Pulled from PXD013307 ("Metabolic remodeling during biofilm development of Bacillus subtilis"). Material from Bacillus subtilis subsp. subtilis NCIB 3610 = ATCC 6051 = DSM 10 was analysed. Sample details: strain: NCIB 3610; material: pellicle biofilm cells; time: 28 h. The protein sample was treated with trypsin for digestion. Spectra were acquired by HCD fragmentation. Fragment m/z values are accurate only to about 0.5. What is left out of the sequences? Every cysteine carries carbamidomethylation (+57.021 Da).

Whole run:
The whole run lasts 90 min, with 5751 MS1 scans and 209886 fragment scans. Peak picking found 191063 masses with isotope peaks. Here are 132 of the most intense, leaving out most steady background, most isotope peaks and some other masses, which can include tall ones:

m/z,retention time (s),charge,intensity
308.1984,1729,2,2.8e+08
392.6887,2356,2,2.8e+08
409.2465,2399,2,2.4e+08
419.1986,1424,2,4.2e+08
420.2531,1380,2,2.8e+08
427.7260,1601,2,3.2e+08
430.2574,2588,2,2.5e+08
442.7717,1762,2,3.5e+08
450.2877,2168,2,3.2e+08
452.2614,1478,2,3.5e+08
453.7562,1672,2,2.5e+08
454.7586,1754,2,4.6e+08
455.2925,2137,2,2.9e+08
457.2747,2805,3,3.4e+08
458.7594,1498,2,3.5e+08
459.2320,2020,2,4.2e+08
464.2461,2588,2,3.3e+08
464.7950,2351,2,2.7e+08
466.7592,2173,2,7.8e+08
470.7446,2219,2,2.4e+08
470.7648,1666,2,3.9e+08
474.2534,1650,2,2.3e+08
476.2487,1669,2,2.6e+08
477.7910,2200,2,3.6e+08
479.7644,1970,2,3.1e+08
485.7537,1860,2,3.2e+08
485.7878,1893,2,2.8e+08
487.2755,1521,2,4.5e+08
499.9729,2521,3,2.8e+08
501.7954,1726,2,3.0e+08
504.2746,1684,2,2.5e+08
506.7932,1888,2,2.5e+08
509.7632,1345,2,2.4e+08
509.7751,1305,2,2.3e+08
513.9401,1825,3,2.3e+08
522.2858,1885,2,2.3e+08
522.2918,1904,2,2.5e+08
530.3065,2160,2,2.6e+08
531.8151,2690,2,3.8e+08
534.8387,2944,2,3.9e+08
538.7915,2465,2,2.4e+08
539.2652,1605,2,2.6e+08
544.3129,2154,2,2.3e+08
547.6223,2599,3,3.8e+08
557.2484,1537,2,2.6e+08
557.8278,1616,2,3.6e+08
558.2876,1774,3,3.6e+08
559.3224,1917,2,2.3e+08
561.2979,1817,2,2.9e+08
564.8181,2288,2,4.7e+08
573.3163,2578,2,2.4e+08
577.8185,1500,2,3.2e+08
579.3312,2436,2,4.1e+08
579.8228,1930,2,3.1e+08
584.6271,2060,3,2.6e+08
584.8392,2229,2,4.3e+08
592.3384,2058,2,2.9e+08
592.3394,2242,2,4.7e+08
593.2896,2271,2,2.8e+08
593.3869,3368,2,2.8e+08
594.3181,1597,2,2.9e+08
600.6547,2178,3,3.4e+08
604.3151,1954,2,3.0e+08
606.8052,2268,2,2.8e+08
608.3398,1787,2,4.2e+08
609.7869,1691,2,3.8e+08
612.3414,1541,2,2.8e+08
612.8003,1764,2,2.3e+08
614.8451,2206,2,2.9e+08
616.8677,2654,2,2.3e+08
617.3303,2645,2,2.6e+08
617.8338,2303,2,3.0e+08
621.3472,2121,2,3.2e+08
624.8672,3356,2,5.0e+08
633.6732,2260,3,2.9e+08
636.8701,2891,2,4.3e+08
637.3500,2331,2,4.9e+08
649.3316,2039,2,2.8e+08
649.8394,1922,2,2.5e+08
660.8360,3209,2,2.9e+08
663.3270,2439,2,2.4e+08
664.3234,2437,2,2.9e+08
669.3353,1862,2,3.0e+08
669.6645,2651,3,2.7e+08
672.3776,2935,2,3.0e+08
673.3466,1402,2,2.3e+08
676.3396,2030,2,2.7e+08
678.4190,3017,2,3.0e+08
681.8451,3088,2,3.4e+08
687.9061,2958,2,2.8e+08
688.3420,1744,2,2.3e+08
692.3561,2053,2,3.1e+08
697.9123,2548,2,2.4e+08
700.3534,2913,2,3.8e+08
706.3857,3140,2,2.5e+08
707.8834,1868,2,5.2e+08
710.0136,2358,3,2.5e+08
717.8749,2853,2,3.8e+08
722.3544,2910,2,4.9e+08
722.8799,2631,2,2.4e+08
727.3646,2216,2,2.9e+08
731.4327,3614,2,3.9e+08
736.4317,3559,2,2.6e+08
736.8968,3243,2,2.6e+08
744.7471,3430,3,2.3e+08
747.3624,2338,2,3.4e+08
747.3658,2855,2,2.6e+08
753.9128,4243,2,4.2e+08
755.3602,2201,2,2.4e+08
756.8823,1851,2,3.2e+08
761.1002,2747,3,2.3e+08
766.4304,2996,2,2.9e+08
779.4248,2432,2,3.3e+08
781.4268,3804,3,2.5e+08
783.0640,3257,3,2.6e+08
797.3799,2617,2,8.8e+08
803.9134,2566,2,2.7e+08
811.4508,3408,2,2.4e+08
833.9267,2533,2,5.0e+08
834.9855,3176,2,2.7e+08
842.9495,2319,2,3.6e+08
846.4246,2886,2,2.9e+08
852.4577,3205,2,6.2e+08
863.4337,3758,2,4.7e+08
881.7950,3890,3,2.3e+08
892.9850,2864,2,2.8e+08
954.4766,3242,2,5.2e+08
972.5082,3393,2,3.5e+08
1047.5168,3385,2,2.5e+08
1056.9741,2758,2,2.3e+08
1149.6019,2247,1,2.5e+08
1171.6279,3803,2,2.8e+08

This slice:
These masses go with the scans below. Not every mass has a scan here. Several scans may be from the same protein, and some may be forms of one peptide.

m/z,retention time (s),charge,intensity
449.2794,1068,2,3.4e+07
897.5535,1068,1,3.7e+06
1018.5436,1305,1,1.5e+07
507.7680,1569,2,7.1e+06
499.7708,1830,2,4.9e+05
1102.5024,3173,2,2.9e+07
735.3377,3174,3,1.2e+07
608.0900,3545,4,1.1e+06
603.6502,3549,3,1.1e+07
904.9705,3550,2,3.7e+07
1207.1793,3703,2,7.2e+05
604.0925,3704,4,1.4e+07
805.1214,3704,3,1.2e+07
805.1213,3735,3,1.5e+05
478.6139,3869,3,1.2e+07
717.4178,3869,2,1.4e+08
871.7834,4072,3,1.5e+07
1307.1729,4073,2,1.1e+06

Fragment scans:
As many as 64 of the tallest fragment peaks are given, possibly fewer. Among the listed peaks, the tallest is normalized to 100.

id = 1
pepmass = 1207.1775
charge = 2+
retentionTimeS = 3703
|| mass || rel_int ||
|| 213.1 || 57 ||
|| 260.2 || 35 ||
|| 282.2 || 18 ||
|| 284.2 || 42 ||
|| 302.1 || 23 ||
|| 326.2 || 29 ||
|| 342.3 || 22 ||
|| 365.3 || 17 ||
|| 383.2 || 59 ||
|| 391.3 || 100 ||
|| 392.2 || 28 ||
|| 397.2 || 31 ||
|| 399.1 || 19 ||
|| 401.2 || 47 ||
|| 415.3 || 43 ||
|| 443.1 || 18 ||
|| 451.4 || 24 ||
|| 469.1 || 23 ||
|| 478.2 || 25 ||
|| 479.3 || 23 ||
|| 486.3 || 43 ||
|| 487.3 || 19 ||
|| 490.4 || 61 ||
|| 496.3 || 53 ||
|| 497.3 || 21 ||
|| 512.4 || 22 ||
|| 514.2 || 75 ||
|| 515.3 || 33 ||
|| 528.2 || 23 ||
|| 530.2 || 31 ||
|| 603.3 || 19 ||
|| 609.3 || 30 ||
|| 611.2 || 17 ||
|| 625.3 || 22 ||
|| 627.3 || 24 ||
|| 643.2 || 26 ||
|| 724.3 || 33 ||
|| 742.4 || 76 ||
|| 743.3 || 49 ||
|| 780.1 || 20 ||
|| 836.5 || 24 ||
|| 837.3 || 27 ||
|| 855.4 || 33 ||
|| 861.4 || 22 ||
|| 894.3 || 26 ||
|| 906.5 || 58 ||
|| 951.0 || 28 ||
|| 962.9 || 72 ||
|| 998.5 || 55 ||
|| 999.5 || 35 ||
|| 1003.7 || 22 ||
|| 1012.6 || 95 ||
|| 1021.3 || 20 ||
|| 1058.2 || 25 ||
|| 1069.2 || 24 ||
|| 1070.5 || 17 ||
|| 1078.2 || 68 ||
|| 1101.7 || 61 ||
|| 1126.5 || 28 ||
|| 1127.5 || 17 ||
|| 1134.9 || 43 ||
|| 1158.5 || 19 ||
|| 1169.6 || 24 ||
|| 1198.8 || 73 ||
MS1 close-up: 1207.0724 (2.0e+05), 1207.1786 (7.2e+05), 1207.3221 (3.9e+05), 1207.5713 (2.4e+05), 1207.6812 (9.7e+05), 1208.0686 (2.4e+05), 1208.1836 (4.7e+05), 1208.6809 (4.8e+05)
Leading candidate: VLSTLLDIFGVEKHEELVMLK, 99%
Fragment annotation: 260.2 is y2 | 391.3 is y3 | 490.4 is y4 | 603.3 is y5 | 861.4 is y7 | 998.5 is y8 | 1126.5 is y9 | 780.1 is y13 2+ | 836.5 is y14 2+ | 951.0 is y16 2+ | 213.1 is b2 | 401.2 is b4 | 514.2 is b5 | 627.3 is b6 | 742.4 is b7 | 855.4 is b8 | 282.2 is b3-H2O | 383.2 is b4-H2O | 496.3 is b5-H2O | 609.3 is b6-H2O | 724.3 is b7-H2O | 486.3 is a5 | 392.2 is y3 isotope | 497.3 is b5-H2O isotope | 515.3 is b5 isotope | 999.5 is y8 isotope | 1127.5 is y9 isotope

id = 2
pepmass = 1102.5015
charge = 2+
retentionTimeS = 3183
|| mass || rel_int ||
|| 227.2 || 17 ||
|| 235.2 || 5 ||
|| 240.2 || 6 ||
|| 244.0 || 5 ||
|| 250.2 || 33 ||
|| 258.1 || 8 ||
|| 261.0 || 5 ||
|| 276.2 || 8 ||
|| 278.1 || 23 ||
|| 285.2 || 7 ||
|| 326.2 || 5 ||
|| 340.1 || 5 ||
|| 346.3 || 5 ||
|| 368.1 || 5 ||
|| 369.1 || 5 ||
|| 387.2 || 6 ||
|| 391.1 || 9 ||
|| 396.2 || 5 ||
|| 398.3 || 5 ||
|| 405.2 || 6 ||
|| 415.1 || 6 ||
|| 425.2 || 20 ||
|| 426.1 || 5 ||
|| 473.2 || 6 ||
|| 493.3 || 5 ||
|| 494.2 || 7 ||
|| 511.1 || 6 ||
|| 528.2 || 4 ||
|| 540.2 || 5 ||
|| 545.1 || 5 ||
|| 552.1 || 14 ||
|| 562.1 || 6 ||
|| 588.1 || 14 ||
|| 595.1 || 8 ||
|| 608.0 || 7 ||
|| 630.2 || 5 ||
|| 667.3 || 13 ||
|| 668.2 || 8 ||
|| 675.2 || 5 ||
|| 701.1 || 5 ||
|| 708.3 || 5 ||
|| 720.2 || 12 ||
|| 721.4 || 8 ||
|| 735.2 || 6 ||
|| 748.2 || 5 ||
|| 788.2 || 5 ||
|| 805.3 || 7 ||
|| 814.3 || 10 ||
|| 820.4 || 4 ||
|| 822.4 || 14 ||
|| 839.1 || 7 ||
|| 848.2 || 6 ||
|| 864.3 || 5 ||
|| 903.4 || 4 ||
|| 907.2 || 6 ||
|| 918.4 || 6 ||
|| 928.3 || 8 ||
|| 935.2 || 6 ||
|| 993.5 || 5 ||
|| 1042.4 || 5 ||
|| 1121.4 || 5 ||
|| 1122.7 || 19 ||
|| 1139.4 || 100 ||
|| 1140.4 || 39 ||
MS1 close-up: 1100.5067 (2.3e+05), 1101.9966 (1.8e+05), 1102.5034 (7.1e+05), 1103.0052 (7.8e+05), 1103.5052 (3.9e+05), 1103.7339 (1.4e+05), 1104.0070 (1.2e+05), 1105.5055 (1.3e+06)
Leading candidate: NYFDQNGILPNNFDFEEK, 99%
Fragment annotation: 276.2 is y2 | 405.2 is y3 | 552.1 is y4 | 667.3 is y5 | 814.3 is y6 | 928.3 is y7 | 1042.4 is y8 | 1139.4 is y9 | 278.1 is b2 | 425.2 is b3 | 540.2 is b4 | 668.2 is b5 | 258.1 is y2-H2O | 1121.4 is y9-H2O | 261.0 is b2-NH3 | 250.2 is a2 | 426.1 is b3 isotope | 1140.4 is y9 isotope

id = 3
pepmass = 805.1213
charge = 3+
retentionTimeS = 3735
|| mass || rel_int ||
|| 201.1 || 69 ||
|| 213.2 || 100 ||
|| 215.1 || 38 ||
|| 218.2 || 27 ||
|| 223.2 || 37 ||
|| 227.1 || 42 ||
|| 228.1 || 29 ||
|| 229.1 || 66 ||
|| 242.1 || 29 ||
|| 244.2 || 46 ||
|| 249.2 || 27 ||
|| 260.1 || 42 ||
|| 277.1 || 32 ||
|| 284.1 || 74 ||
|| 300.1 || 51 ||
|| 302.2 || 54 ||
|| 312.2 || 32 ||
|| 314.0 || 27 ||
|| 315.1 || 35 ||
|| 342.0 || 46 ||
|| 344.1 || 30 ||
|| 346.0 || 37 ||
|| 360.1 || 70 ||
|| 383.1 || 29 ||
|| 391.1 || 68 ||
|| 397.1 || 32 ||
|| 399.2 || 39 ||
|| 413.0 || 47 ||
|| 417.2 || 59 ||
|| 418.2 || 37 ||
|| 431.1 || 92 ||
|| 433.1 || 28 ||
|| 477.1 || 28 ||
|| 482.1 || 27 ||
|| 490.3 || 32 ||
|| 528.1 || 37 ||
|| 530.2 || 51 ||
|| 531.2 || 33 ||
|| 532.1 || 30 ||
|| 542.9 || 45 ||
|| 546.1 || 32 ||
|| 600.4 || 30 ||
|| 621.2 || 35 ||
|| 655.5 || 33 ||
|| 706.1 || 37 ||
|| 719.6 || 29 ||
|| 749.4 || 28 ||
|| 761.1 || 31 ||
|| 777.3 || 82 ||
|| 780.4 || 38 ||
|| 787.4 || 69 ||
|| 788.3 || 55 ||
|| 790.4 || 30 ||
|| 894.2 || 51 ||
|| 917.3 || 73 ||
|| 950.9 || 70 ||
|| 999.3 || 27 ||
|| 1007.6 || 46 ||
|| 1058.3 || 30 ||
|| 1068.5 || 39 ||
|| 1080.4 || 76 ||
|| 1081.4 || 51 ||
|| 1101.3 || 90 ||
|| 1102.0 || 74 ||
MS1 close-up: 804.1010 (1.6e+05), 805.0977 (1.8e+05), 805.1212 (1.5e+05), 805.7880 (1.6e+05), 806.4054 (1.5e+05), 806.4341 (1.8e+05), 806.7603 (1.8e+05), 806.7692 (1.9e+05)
Same neutral mass as scan 1, at another charge. Shared peaks include that scan's b2, y2, y3, y4 and y16 2+.
Leading candidate: VLSTLLDIFGVEKHEELVMLK, 99%
Fragment annotation: 260.1 is y2 | 391.1 is y3 | 490.3 is y4 | 894.2 is y15 2+ | 950.9 is y16 2+ | 1101.3 is y19 2+ | 213.2 is b2 | 300.1 is b3 | 314.0 is b6 2+ | 530.2 is b10 2+ | 777.3 is b14 2+ | 242.1 is y2-H2O | 383.1 is b4-H2O

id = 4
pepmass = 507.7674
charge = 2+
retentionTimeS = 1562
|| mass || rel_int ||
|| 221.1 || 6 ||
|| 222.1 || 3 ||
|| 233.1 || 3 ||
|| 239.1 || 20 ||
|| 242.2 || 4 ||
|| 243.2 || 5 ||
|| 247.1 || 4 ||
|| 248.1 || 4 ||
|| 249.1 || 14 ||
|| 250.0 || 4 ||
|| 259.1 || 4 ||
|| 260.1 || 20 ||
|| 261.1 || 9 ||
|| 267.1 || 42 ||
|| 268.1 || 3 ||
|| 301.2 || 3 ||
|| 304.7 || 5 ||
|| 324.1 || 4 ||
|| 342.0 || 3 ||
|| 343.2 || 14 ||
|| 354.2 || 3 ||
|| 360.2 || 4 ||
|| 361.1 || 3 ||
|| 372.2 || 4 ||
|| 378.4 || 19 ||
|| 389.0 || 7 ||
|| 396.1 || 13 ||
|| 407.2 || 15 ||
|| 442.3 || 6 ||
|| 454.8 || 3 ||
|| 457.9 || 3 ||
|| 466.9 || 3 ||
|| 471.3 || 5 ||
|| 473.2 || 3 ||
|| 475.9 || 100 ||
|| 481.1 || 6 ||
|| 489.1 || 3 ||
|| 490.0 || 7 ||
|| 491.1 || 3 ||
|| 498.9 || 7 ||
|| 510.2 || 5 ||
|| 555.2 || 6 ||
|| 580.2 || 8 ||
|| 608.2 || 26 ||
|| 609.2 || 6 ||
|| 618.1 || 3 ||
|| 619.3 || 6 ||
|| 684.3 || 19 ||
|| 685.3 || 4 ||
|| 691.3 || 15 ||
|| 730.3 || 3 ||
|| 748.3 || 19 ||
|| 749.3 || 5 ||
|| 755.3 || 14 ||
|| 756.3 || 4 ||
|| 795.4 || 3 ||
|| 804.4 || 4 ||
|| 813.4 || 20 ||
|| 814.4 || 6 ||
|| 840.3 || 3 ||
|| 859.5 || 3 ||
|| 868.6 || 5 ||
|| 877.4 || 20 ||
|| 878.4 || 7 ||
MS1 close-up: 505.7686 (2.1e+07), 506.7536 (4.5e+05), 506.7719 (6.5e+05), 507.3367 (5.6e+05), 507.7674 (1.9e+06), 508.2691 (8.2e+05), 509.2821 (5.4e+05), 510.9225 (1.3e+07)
Leading candidate: HEELVM(+15.99)LK, 99%
Fragment annotation: 260.1 is y2 | 407.2 is y3 | 619.3 is y5 | 748.3 is y6 | 877.4 is y7 | 267.1 is b2 | 396.1 is b3 | 608.2 is b5 | 755.3 is b6 | 378.4 is b6 2+ | 242.2 is y2-H2O | 243.2 is y2-NH3 | 730.3 is y6-H2O | 859.5 is y7-H2O | 249.1 is b2-H2O | 239.1 is a2 | 609.2 is b5 isotope | 749.3 is y6 isotope | 756.3 is b6 isotope | 878.4 is y7 isotope

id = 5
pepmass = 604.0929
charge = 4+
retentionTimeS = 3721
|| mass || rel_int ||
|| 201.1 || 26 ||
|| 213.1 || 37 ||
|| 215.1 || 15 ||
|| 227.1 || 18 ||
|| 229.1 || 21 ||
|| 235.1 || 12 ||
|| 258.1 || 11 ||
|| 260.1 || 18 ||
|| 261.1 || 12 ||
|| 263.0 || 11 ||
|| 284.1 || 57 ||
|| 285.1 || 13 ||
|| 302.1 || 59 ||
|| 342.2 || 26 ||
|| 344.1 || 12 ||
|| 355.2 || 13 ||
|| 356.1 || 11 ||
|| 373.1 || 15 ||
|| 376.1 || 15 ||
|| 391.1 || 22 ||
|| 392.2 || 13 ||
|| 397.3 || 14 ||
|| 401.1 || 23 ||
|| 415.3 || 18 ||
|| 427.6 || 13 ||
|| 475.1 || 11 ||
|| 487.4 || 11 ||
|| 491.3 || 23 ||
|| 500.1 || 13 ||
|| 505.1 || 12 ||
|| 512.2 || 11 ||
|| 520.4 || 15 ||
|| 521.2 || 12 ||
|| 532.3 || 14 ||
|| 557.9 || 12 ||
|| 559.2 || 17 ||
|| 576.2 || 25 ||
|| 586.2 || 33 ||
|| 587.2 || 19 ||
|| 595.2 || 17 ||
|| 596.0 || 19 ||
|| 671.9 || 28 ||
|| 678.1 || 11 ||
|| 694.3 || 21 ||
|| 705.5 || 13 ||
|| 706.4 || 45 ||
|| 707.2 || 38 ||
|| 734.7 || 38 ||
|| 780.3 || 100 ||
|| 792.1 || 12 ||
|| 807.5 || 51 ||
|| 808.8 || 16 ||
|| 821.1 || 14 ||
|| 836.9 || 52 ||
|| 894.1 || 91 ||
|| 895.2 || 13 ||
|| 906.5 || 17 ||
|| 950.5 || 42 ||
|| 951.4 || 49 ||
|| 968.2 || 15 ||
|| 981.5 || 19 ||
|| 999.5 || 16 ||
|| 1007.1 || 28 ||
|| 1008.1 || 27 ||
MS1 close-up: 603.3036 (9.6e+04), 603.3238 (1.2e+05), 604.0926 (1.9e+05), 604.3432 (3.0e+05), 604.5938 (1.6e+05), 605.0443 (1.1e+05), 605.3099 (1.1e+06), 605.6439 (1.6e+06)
Same neutral mass as scan 3, in a different charge state and at about the same time. Shared peaks include that scan's b2, y2, y3, y15 2+ and y16 2+.
Leading candidate: VLSTLLDIFGVEKHEELVMLK, 99%
Fragment annotation: 260.1 is y2 | 391.1 is y3 | 302.1 is y5 2+ | 678.1 is y11 2+ | 706.4 is y12 2+ | 780.3 is y13 2+ | 836.9 is y14 2+ | 894.1 is y15 2+ | 950.5 is y16 2+ | 1007.1 is y17 2+ | 671.9 is y17 3+ | 734.7 is y19 3+ | 213.1 is b2 | 401.1 is b4 | 373.1 is y3-H2O or a4

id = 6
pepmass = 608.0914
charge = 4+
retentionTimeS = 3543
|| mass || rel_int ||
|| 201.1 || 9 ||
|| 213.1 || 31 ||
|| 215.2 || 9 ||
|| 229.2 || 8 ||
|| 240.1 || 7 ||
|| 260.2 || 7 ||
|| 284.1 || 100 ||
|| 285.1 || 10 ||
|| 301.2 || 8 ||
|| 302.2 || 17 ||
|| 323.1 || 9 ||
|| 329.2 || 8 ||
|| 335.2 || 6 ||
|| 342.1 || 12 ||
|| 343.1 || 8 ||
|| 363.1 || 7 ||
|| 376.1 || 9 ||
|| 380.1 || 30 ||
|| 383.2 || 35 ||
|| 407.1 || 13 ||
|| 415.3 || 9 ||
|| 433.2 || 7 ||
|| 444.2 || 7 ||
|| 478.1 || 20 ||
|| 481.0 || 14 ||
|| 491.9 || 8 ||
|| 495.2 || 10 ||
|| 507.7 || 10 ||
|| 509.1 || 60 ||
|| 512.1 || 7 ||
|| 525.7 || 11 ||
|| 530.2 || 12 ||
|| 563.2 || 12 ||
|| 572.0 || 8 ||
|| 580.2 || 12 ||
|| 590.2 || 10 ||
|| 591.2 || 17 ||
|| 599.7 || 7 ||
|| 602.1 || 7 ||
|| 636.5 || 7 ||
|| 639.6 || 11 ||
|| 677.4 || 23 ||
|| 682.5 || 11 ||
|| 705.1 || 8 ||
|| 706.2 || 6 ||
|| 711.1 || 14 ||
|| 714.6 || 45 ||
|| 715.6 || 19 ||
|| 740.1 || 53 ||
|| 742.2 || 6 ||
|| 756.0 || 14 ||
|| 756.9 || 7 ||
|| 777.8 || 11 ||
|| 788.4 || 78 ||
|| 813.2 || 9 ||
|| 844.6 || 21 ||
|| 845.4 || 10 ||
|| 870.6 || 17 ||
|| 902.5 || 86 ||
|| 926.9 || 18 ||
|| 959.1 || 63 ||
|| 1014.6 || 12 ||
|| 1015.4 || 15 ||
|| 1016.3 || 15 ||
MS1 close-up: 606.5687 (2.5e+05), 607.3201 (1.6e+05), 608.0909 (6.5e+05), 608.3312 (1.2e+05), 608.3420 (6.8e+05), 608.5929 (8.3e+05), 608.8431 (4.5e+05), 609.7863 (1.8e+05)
Against scan 5, this peptide measures about 15.99 Da heavier. Shared peaks include scan 5's b2 and y2. Moved by the same mass, divided by the ion's charge: that scan's y3 to 407.1, y12 2+ to 714.6, y13 2+ to 788.4, y14 2+ to 844.6, y17 2+ to 1015.4.
Leading candidate: VLSTLLDIFGVEKHEELVM(+15.99)LK, 99%
Fragment annotation: 260.2 is y2 | 407.1 is y3 | 1014.6 is y8 | 572.0 is y9 2+ | 636.5 is y10 2+ | 714.6 is y12 2+ | 788.4 is y13 2+ | 844.6 is y14 2+ | 639.6 is y16 3+ | 1015.4 is y17 2+ | 711.1 is y18 3+ | 740.1 is y19 3+ | 213.1 is b2 | 530.2 is b10 2+ | 580.2 is b11 2+ | 383.2 is b4-H2O

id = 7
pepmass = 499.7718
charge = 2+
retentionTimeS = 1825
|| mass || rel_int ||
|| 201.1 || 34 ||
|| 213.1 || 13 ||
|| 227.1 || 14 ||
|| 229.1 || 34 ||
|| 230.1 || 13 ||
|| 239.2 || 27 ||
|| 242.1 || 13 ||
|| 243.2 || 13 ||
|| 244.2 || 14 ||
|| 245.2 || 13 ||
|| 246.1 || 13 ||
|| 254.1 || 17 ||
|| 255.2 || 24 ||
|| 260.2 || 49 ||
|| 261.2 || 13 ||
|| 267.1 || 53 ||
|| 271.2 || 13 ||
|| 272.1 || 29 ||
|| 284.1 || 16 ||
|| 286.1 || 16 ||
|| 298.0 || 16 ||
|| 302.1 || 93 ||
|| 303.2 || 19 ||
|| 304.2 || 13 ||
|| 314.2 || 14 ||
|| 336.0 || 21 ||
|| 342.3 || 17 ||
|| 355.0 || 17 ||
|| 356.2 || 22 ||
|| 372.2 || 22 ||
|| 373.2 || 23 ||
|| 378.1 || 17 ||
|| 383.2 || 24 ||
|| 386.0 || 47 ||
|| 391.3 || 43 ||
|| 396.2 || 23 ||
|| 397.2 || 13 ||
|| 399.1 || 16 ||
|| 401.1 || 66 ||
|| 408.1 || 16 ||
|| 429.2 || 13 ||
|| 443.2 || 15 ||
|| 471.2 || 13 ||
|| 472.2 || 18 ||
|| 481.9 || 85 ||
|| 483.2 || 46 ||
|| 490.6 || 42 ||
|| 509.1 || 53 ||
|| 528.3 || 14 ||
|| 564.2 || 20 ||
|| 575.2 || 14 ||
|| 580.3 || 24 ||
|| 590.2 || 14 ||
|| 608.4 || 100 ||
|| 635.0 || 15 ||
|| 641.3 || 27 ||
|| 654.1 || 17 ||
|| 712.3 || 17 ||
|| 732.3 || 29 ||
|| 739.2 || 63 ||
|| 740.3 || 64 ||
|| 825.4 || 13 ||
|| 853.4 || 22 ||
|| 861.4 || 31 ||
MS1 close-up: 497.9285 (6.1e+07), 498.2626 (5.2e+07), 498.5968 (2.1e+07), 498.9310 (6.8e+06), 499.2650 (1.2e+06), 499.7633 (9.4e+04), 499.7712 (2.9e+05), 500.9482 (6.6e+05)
Against scan 4, this peptide measures about 15.99 Da lighter. Recurring here: scan 4's b2, b3, b5 and y2. Moved by the same mass: scan 4's b6 to 739.2, y3 to 391.3, y6 to 732.3, y7 to 861.4.
Leading candidate: HEELVMLK, 99%
Fragment annotation: 260.2 is y2 | 391.3 is y3 | 302.1 is y5 2+ | 732.3 is y6 | 861.4 is y7 | 267.1 is b2 | 396.2 is b3 | 509.1 is b4 | 608.4 is b5 | 739.2 is b6 | 242.1 is y2-H2O | 373.2 is y3-H2O | 378.1 is b3-H2O | 590.2 is b5-H2O | 239.2 is a2 | 490.6 is parent-H2O 2+

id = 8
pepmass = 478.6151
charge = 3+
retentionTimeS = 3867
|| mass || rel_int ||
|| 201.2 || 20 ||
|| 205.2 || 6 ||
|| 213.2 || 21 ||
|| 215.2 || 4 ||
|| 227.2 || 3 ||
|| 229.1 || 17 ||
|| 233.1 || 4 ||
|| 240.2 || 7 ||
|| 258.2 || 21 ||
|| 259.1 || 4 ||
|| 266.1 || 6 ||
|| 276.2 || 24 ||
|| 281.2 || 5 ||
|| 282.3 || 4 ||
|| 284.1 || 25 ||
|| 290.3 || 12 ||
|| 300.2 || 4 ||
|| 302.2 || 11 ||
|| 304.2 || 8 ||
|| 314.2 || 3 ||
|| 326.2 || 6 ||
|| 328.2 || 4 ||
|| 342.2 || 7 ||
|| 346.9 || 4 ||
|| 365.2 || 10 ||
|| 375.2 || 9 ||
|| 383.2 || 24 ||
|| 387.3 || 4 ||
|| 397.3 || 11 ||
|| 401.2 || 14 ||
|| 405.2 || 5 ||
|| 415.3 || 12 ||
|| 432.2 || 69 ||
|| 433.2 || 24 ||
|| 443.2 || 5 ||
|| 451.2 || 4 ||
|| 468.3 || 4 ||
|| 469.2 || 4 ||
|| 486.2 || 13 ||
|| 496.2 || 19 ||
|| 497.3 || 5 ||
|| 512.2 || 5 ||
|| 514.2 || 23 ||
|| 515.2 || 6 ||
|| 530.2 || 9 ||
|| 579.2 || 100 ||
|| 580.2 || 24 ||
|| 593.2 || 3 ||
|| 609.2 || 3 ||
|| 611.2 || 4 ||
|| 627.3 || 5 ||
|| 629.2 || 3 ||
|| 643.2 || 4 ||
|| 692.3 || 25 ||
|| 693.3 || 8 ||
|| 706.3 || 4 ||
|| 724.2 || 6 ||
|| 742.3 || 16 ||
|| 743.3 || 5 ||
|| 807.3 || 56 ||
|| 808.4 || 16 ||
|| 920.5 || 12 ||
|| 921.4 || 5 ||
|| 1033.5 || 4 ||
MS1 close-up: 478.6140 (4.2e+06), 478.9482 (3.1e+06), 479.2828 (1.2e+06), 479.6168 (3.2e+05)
Relative to scan 1, this peptide measures about 979.52 Da lighter. The peaks in common include scan 1's b2, b4, b5, b6 and b7. Moved by the same mass, divided by the ion's charge: that scan's y13 2+ to 290.3 (y5 2+ here), y14 2+ to 346.9 (y6 2+ here).
Leading candidate: VLSTLLDIFGVEK, 99%
Fragment annotation: 276.2 is y2 | 375.2 is y3 | 432.2 is y4 | 579.2 is y5 | 290.3 is y5 2+ | 692.3 is y6 | 346.9 is y6 2+ | 807.3 is y7 | 920.5 is y8 | 1033.5 is y9 | 611.2 is y11 2+ | 213.2 is b2 | 300.2 is b3 | 401.2 is b4 | 201.2 is b4 2+ | 514.2 is b5 | 627.3 is b6 | 314.2 is b6 2+ | 742.3 is b7 | 530.2 is b10 2+ | 415.3 is y4-NH3 | 383.2 is b4-H2O | 496.2 is b5-H2O | 486.2 is a5 | 258.2 is y2-H2O or b5 2+ | 433.2 is y4 isotope | 497.3 is b5-H2O isotope | 515.2 is b5 isotope | 580.2 is y5 isotope | 693.3 is y6 isotope | 743.3 is b7 isotope | 808.4 is y7 isotope | 921.4 is y8 isotope

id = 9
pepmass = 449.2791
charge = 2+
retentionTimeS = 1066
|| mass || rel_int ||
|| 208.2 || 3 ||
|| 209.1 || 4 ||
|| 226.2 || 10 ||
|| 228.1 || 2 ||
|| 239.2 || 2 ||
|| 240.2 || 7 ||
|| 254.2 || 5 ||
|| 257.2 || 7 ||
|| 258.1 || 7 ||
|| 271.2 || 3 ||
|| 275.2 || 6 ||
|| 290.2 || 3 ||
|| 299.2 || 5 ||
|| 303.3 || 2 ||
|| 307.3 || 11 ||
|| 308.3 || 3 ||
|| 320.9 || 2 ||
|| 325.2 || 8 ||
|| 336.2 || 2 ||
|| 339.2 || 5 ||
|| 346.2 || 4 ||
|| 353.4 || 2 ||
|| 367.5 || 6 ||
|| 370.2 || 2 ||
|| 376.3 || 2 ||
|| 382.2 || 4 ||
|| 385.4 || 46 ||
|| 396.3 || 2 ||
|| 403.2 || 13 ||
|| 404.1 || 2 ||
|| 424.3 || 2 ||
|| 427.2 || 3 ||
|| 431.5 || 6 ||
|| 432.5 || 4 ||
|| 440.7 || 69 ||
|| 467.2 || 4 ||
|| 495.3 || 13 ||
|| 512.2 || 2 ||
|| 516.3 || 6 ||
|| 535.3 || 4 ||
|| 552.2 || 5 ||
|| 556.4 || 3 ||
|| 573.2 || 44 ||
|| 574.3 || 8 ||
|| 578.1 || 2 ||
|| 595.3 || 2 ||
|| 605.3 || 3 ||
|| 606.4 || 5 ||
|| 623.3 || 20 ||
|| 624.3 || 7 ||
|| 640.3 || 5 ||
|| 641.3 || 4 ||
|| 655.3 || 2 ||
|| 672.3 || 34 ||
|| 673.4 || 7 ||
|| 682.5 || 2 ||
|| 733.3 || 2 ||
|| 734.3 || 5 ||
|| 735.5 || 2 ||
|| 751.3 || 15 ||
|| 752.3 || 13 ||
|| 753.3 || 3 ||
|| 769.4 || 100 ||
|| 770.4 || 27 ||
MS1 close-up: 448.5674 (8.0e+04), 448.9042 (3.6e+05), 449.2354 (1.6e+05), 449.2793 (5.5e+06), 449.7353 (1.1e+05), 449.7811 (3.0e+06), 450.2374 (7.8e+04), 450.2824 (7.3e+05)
Leading candidate: KPVGLGAQK, 99%
Fragment annotation: 275.2 is y2 | 346.2 is y3 | 403.2 is y4 | 516.3 is y5 | 573.2 is y6 | 672.3 is y7 | 769.4 is y8 | 385.4 is y8 2+ | 226.2 is b2 | 325.2 is b3 | 382.2 is b4 | 495.3 is b5 | 552.2 is b6 | 623.3 is b7 | 751.3 is b8 | 208.2 is b2-H2O | 209.1 is b2-NH3 | 307.3 is b3-H2O | 535.3 is b6-NH3 | 605.3 is b7-H2O | 734.3 is b8-NH3 | 467.2 is a5 | 595.3 is a7 | 404.1 is y4 isotope | 574.3 is y6 isotope | 624.3 is b7 isotope | 673.4 is y7 isotope | 735.5 is b8-NH3 isotope | 770.4 is y8 isotope

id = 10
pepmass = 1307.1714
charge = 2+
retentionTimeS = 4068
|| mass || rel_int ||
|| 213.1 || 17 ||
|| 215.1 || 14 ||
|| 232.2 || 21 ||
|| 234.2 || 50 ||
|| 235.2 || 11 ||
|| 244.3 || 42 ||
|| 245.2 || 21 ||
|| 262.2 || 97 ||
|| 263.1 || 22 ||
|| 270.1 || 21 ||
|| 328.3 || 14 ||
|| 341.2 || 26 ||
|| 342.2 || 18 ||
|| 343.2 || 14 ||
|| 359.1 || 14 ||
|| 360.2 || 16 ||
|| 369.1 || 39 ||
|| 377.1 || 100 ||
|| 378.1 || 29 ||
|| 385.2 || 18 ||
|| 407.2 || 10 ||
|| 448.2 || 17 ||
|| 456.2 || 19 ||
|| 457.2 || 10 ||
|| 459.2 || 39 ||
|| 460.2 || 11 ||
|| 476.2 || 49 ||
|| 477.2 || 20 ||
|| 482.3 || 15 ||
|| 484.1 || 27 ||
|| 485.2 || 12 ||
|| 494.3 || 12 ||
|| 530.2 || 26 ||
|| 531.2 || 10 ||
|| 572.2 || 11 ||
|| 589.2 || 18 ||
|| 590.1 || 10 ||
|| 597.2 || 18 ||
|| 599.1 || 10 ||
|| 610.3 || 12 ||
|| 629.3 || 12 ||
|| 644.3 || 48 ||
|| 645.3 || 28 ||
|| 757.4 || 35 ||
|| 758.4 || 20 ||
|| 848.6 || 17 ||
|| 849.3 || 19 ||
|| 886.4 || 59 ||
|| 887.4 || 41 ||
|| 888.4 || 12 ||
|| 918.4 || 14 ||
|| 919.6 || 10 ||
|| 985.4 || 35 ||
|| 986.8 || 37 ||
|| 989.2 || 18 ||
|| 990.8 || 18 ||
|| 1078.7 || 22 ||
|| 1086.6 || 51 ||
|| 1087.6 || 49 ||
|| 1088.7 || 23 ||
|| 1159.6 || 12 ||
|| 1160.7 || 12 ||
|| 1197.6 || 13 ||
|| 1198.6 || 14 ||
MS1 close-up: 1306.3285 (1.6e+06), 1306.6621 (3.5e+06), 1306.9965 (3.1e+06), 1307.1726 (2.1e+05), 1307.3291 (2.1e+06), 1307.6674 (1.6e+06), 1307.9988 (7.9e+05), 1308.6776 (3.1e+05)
Leading candidate: IEESVAYLSSIIDDVRESISYPK, 90%
Fragment annotation: 244.3 is y2 | 407.2 is y3 | 494.3 is y4 | 1078.7 is y9 | 459.2 is b4 | 629.3 is b6 | 215.1 is a2 | 530.2 is a5 | 460.2 is b4 isotope

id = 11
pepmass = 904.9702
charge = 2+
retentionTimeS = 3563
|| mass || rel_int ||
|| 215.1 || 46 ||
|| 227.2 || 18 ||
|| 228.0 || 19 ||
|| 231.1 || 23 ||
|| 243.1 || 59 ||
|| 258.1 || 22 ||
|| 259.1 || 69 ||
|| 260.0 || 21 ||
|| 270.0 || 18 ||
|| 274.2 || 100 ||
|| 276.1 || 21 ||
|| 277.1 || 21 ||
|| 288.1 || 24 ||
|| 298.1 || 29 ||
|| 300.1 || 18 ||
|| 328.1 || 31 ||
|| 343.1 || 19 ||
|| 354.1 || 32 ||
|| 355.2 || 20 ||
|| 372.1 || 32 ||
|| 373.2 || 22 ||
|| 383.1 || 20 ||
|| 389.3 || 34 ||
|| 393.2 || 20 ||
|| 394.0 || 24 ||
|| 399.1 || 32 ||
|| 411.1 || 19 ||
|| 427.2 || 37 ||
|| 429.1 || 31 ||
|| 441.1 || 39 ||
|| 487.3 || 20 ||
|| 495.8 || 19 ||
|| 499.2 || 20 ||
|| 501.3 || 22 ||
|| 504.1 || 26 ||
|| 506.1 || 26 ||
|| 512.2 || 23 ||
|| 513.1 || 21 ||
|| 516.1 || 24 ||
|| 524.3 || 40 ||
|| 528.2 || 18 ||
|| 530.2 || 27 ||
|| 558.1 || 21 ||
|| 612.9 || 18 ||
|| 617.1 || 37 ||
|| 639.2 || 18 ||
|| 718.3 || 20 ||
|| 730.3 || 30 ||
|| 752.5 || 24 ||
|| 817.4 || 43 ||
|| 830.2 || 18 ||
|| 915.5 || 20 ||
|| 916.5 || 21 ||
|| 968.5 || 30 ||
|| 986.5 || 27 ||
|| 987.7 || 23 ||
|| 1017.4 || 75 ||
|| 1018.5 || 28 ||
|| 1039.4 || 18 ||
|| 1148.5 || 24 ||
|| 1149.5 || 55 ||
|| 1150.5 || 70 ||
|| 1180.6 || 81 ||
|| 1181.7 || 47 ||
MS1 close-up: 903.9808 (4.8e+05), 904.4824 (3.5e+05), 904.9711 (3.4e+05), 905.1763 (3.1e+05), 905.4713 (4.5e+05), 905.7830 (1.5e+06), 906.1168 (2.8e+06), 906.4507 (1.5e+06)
Leading candidate: IEESVAYLSSIIDDVR, 99%
Fragment annotation: 274.2 is y2 | 389.3 is y3 | 504.1 is y4 | 617.1 is y5 | 730.3 is y6 | 817.4 is y7 | 1017.4 is y9 | 1180.6 is y10 | 243.1 is b2 | 372.1 is b3 | 558.1 is b5 | 354.1 is b3-H2O | 441.1 is b4-H2O | 215.1 is a2 | 530.2 is a5 | 1018.5 is y9 isotope | 1181.7 is y10 isotope

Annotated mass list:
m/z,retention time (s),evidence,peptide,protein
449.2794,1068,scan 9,KPVGLGAQK,yfmG
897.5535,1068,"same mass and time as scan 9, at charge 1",KPVGLGAQK,yfmG
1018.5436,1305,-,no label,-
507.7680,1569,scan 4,HEELVM(+15.99)LK,yfmG
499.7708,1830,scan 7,HEELVMLK,yfmG
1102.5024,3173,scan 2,NYFDQNGILPNNFDFEEK,yfmG
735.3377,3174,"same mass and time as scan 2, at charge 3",NYFDQNGILPNNFDFEEK,yfmG
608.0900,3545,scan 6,VLSTLLDIFGVEKHEELVM(+15.99)LK,yfmG
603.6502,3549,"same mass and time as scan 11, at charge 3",IEESVAYLSSIIDDVR,yfmG
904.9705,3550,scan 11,IEESVAYLSSIIDDVR,yfmG
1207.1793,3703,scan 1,VLSTLLDIFGVEKHEELVMLK,yfmG
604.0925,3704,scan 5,VLSTLLDIFGVEKHEELVMLK,yfmG
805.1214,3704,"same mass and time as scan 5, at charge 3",VLSTLLDIFGVEKHEELVMLK,yfmG
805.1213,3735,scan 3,VLSTLLDIFGVEKHEELVMLK,yfmG
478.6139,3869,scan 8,VLSTLLDIFGVEK,yfmG
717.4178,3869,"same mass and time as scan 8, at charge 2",VLSTLLDIFGVEK,yfmG
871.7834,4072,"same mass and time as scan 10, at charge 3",IEESVAYLSSIIDDVRESISYPK,yfmG
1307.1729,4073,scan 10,IEESVAYLSSIIDDVRESISYPK,yfmG

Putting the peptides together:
- Scans 1, 2, 3, 4, 5, 6, 7, 8, 9, 10 and 11: 7 peptides of Uncharacterized protein YfmG (yfmG, O34722). These scans cover residues 118-188 of its 487 residues.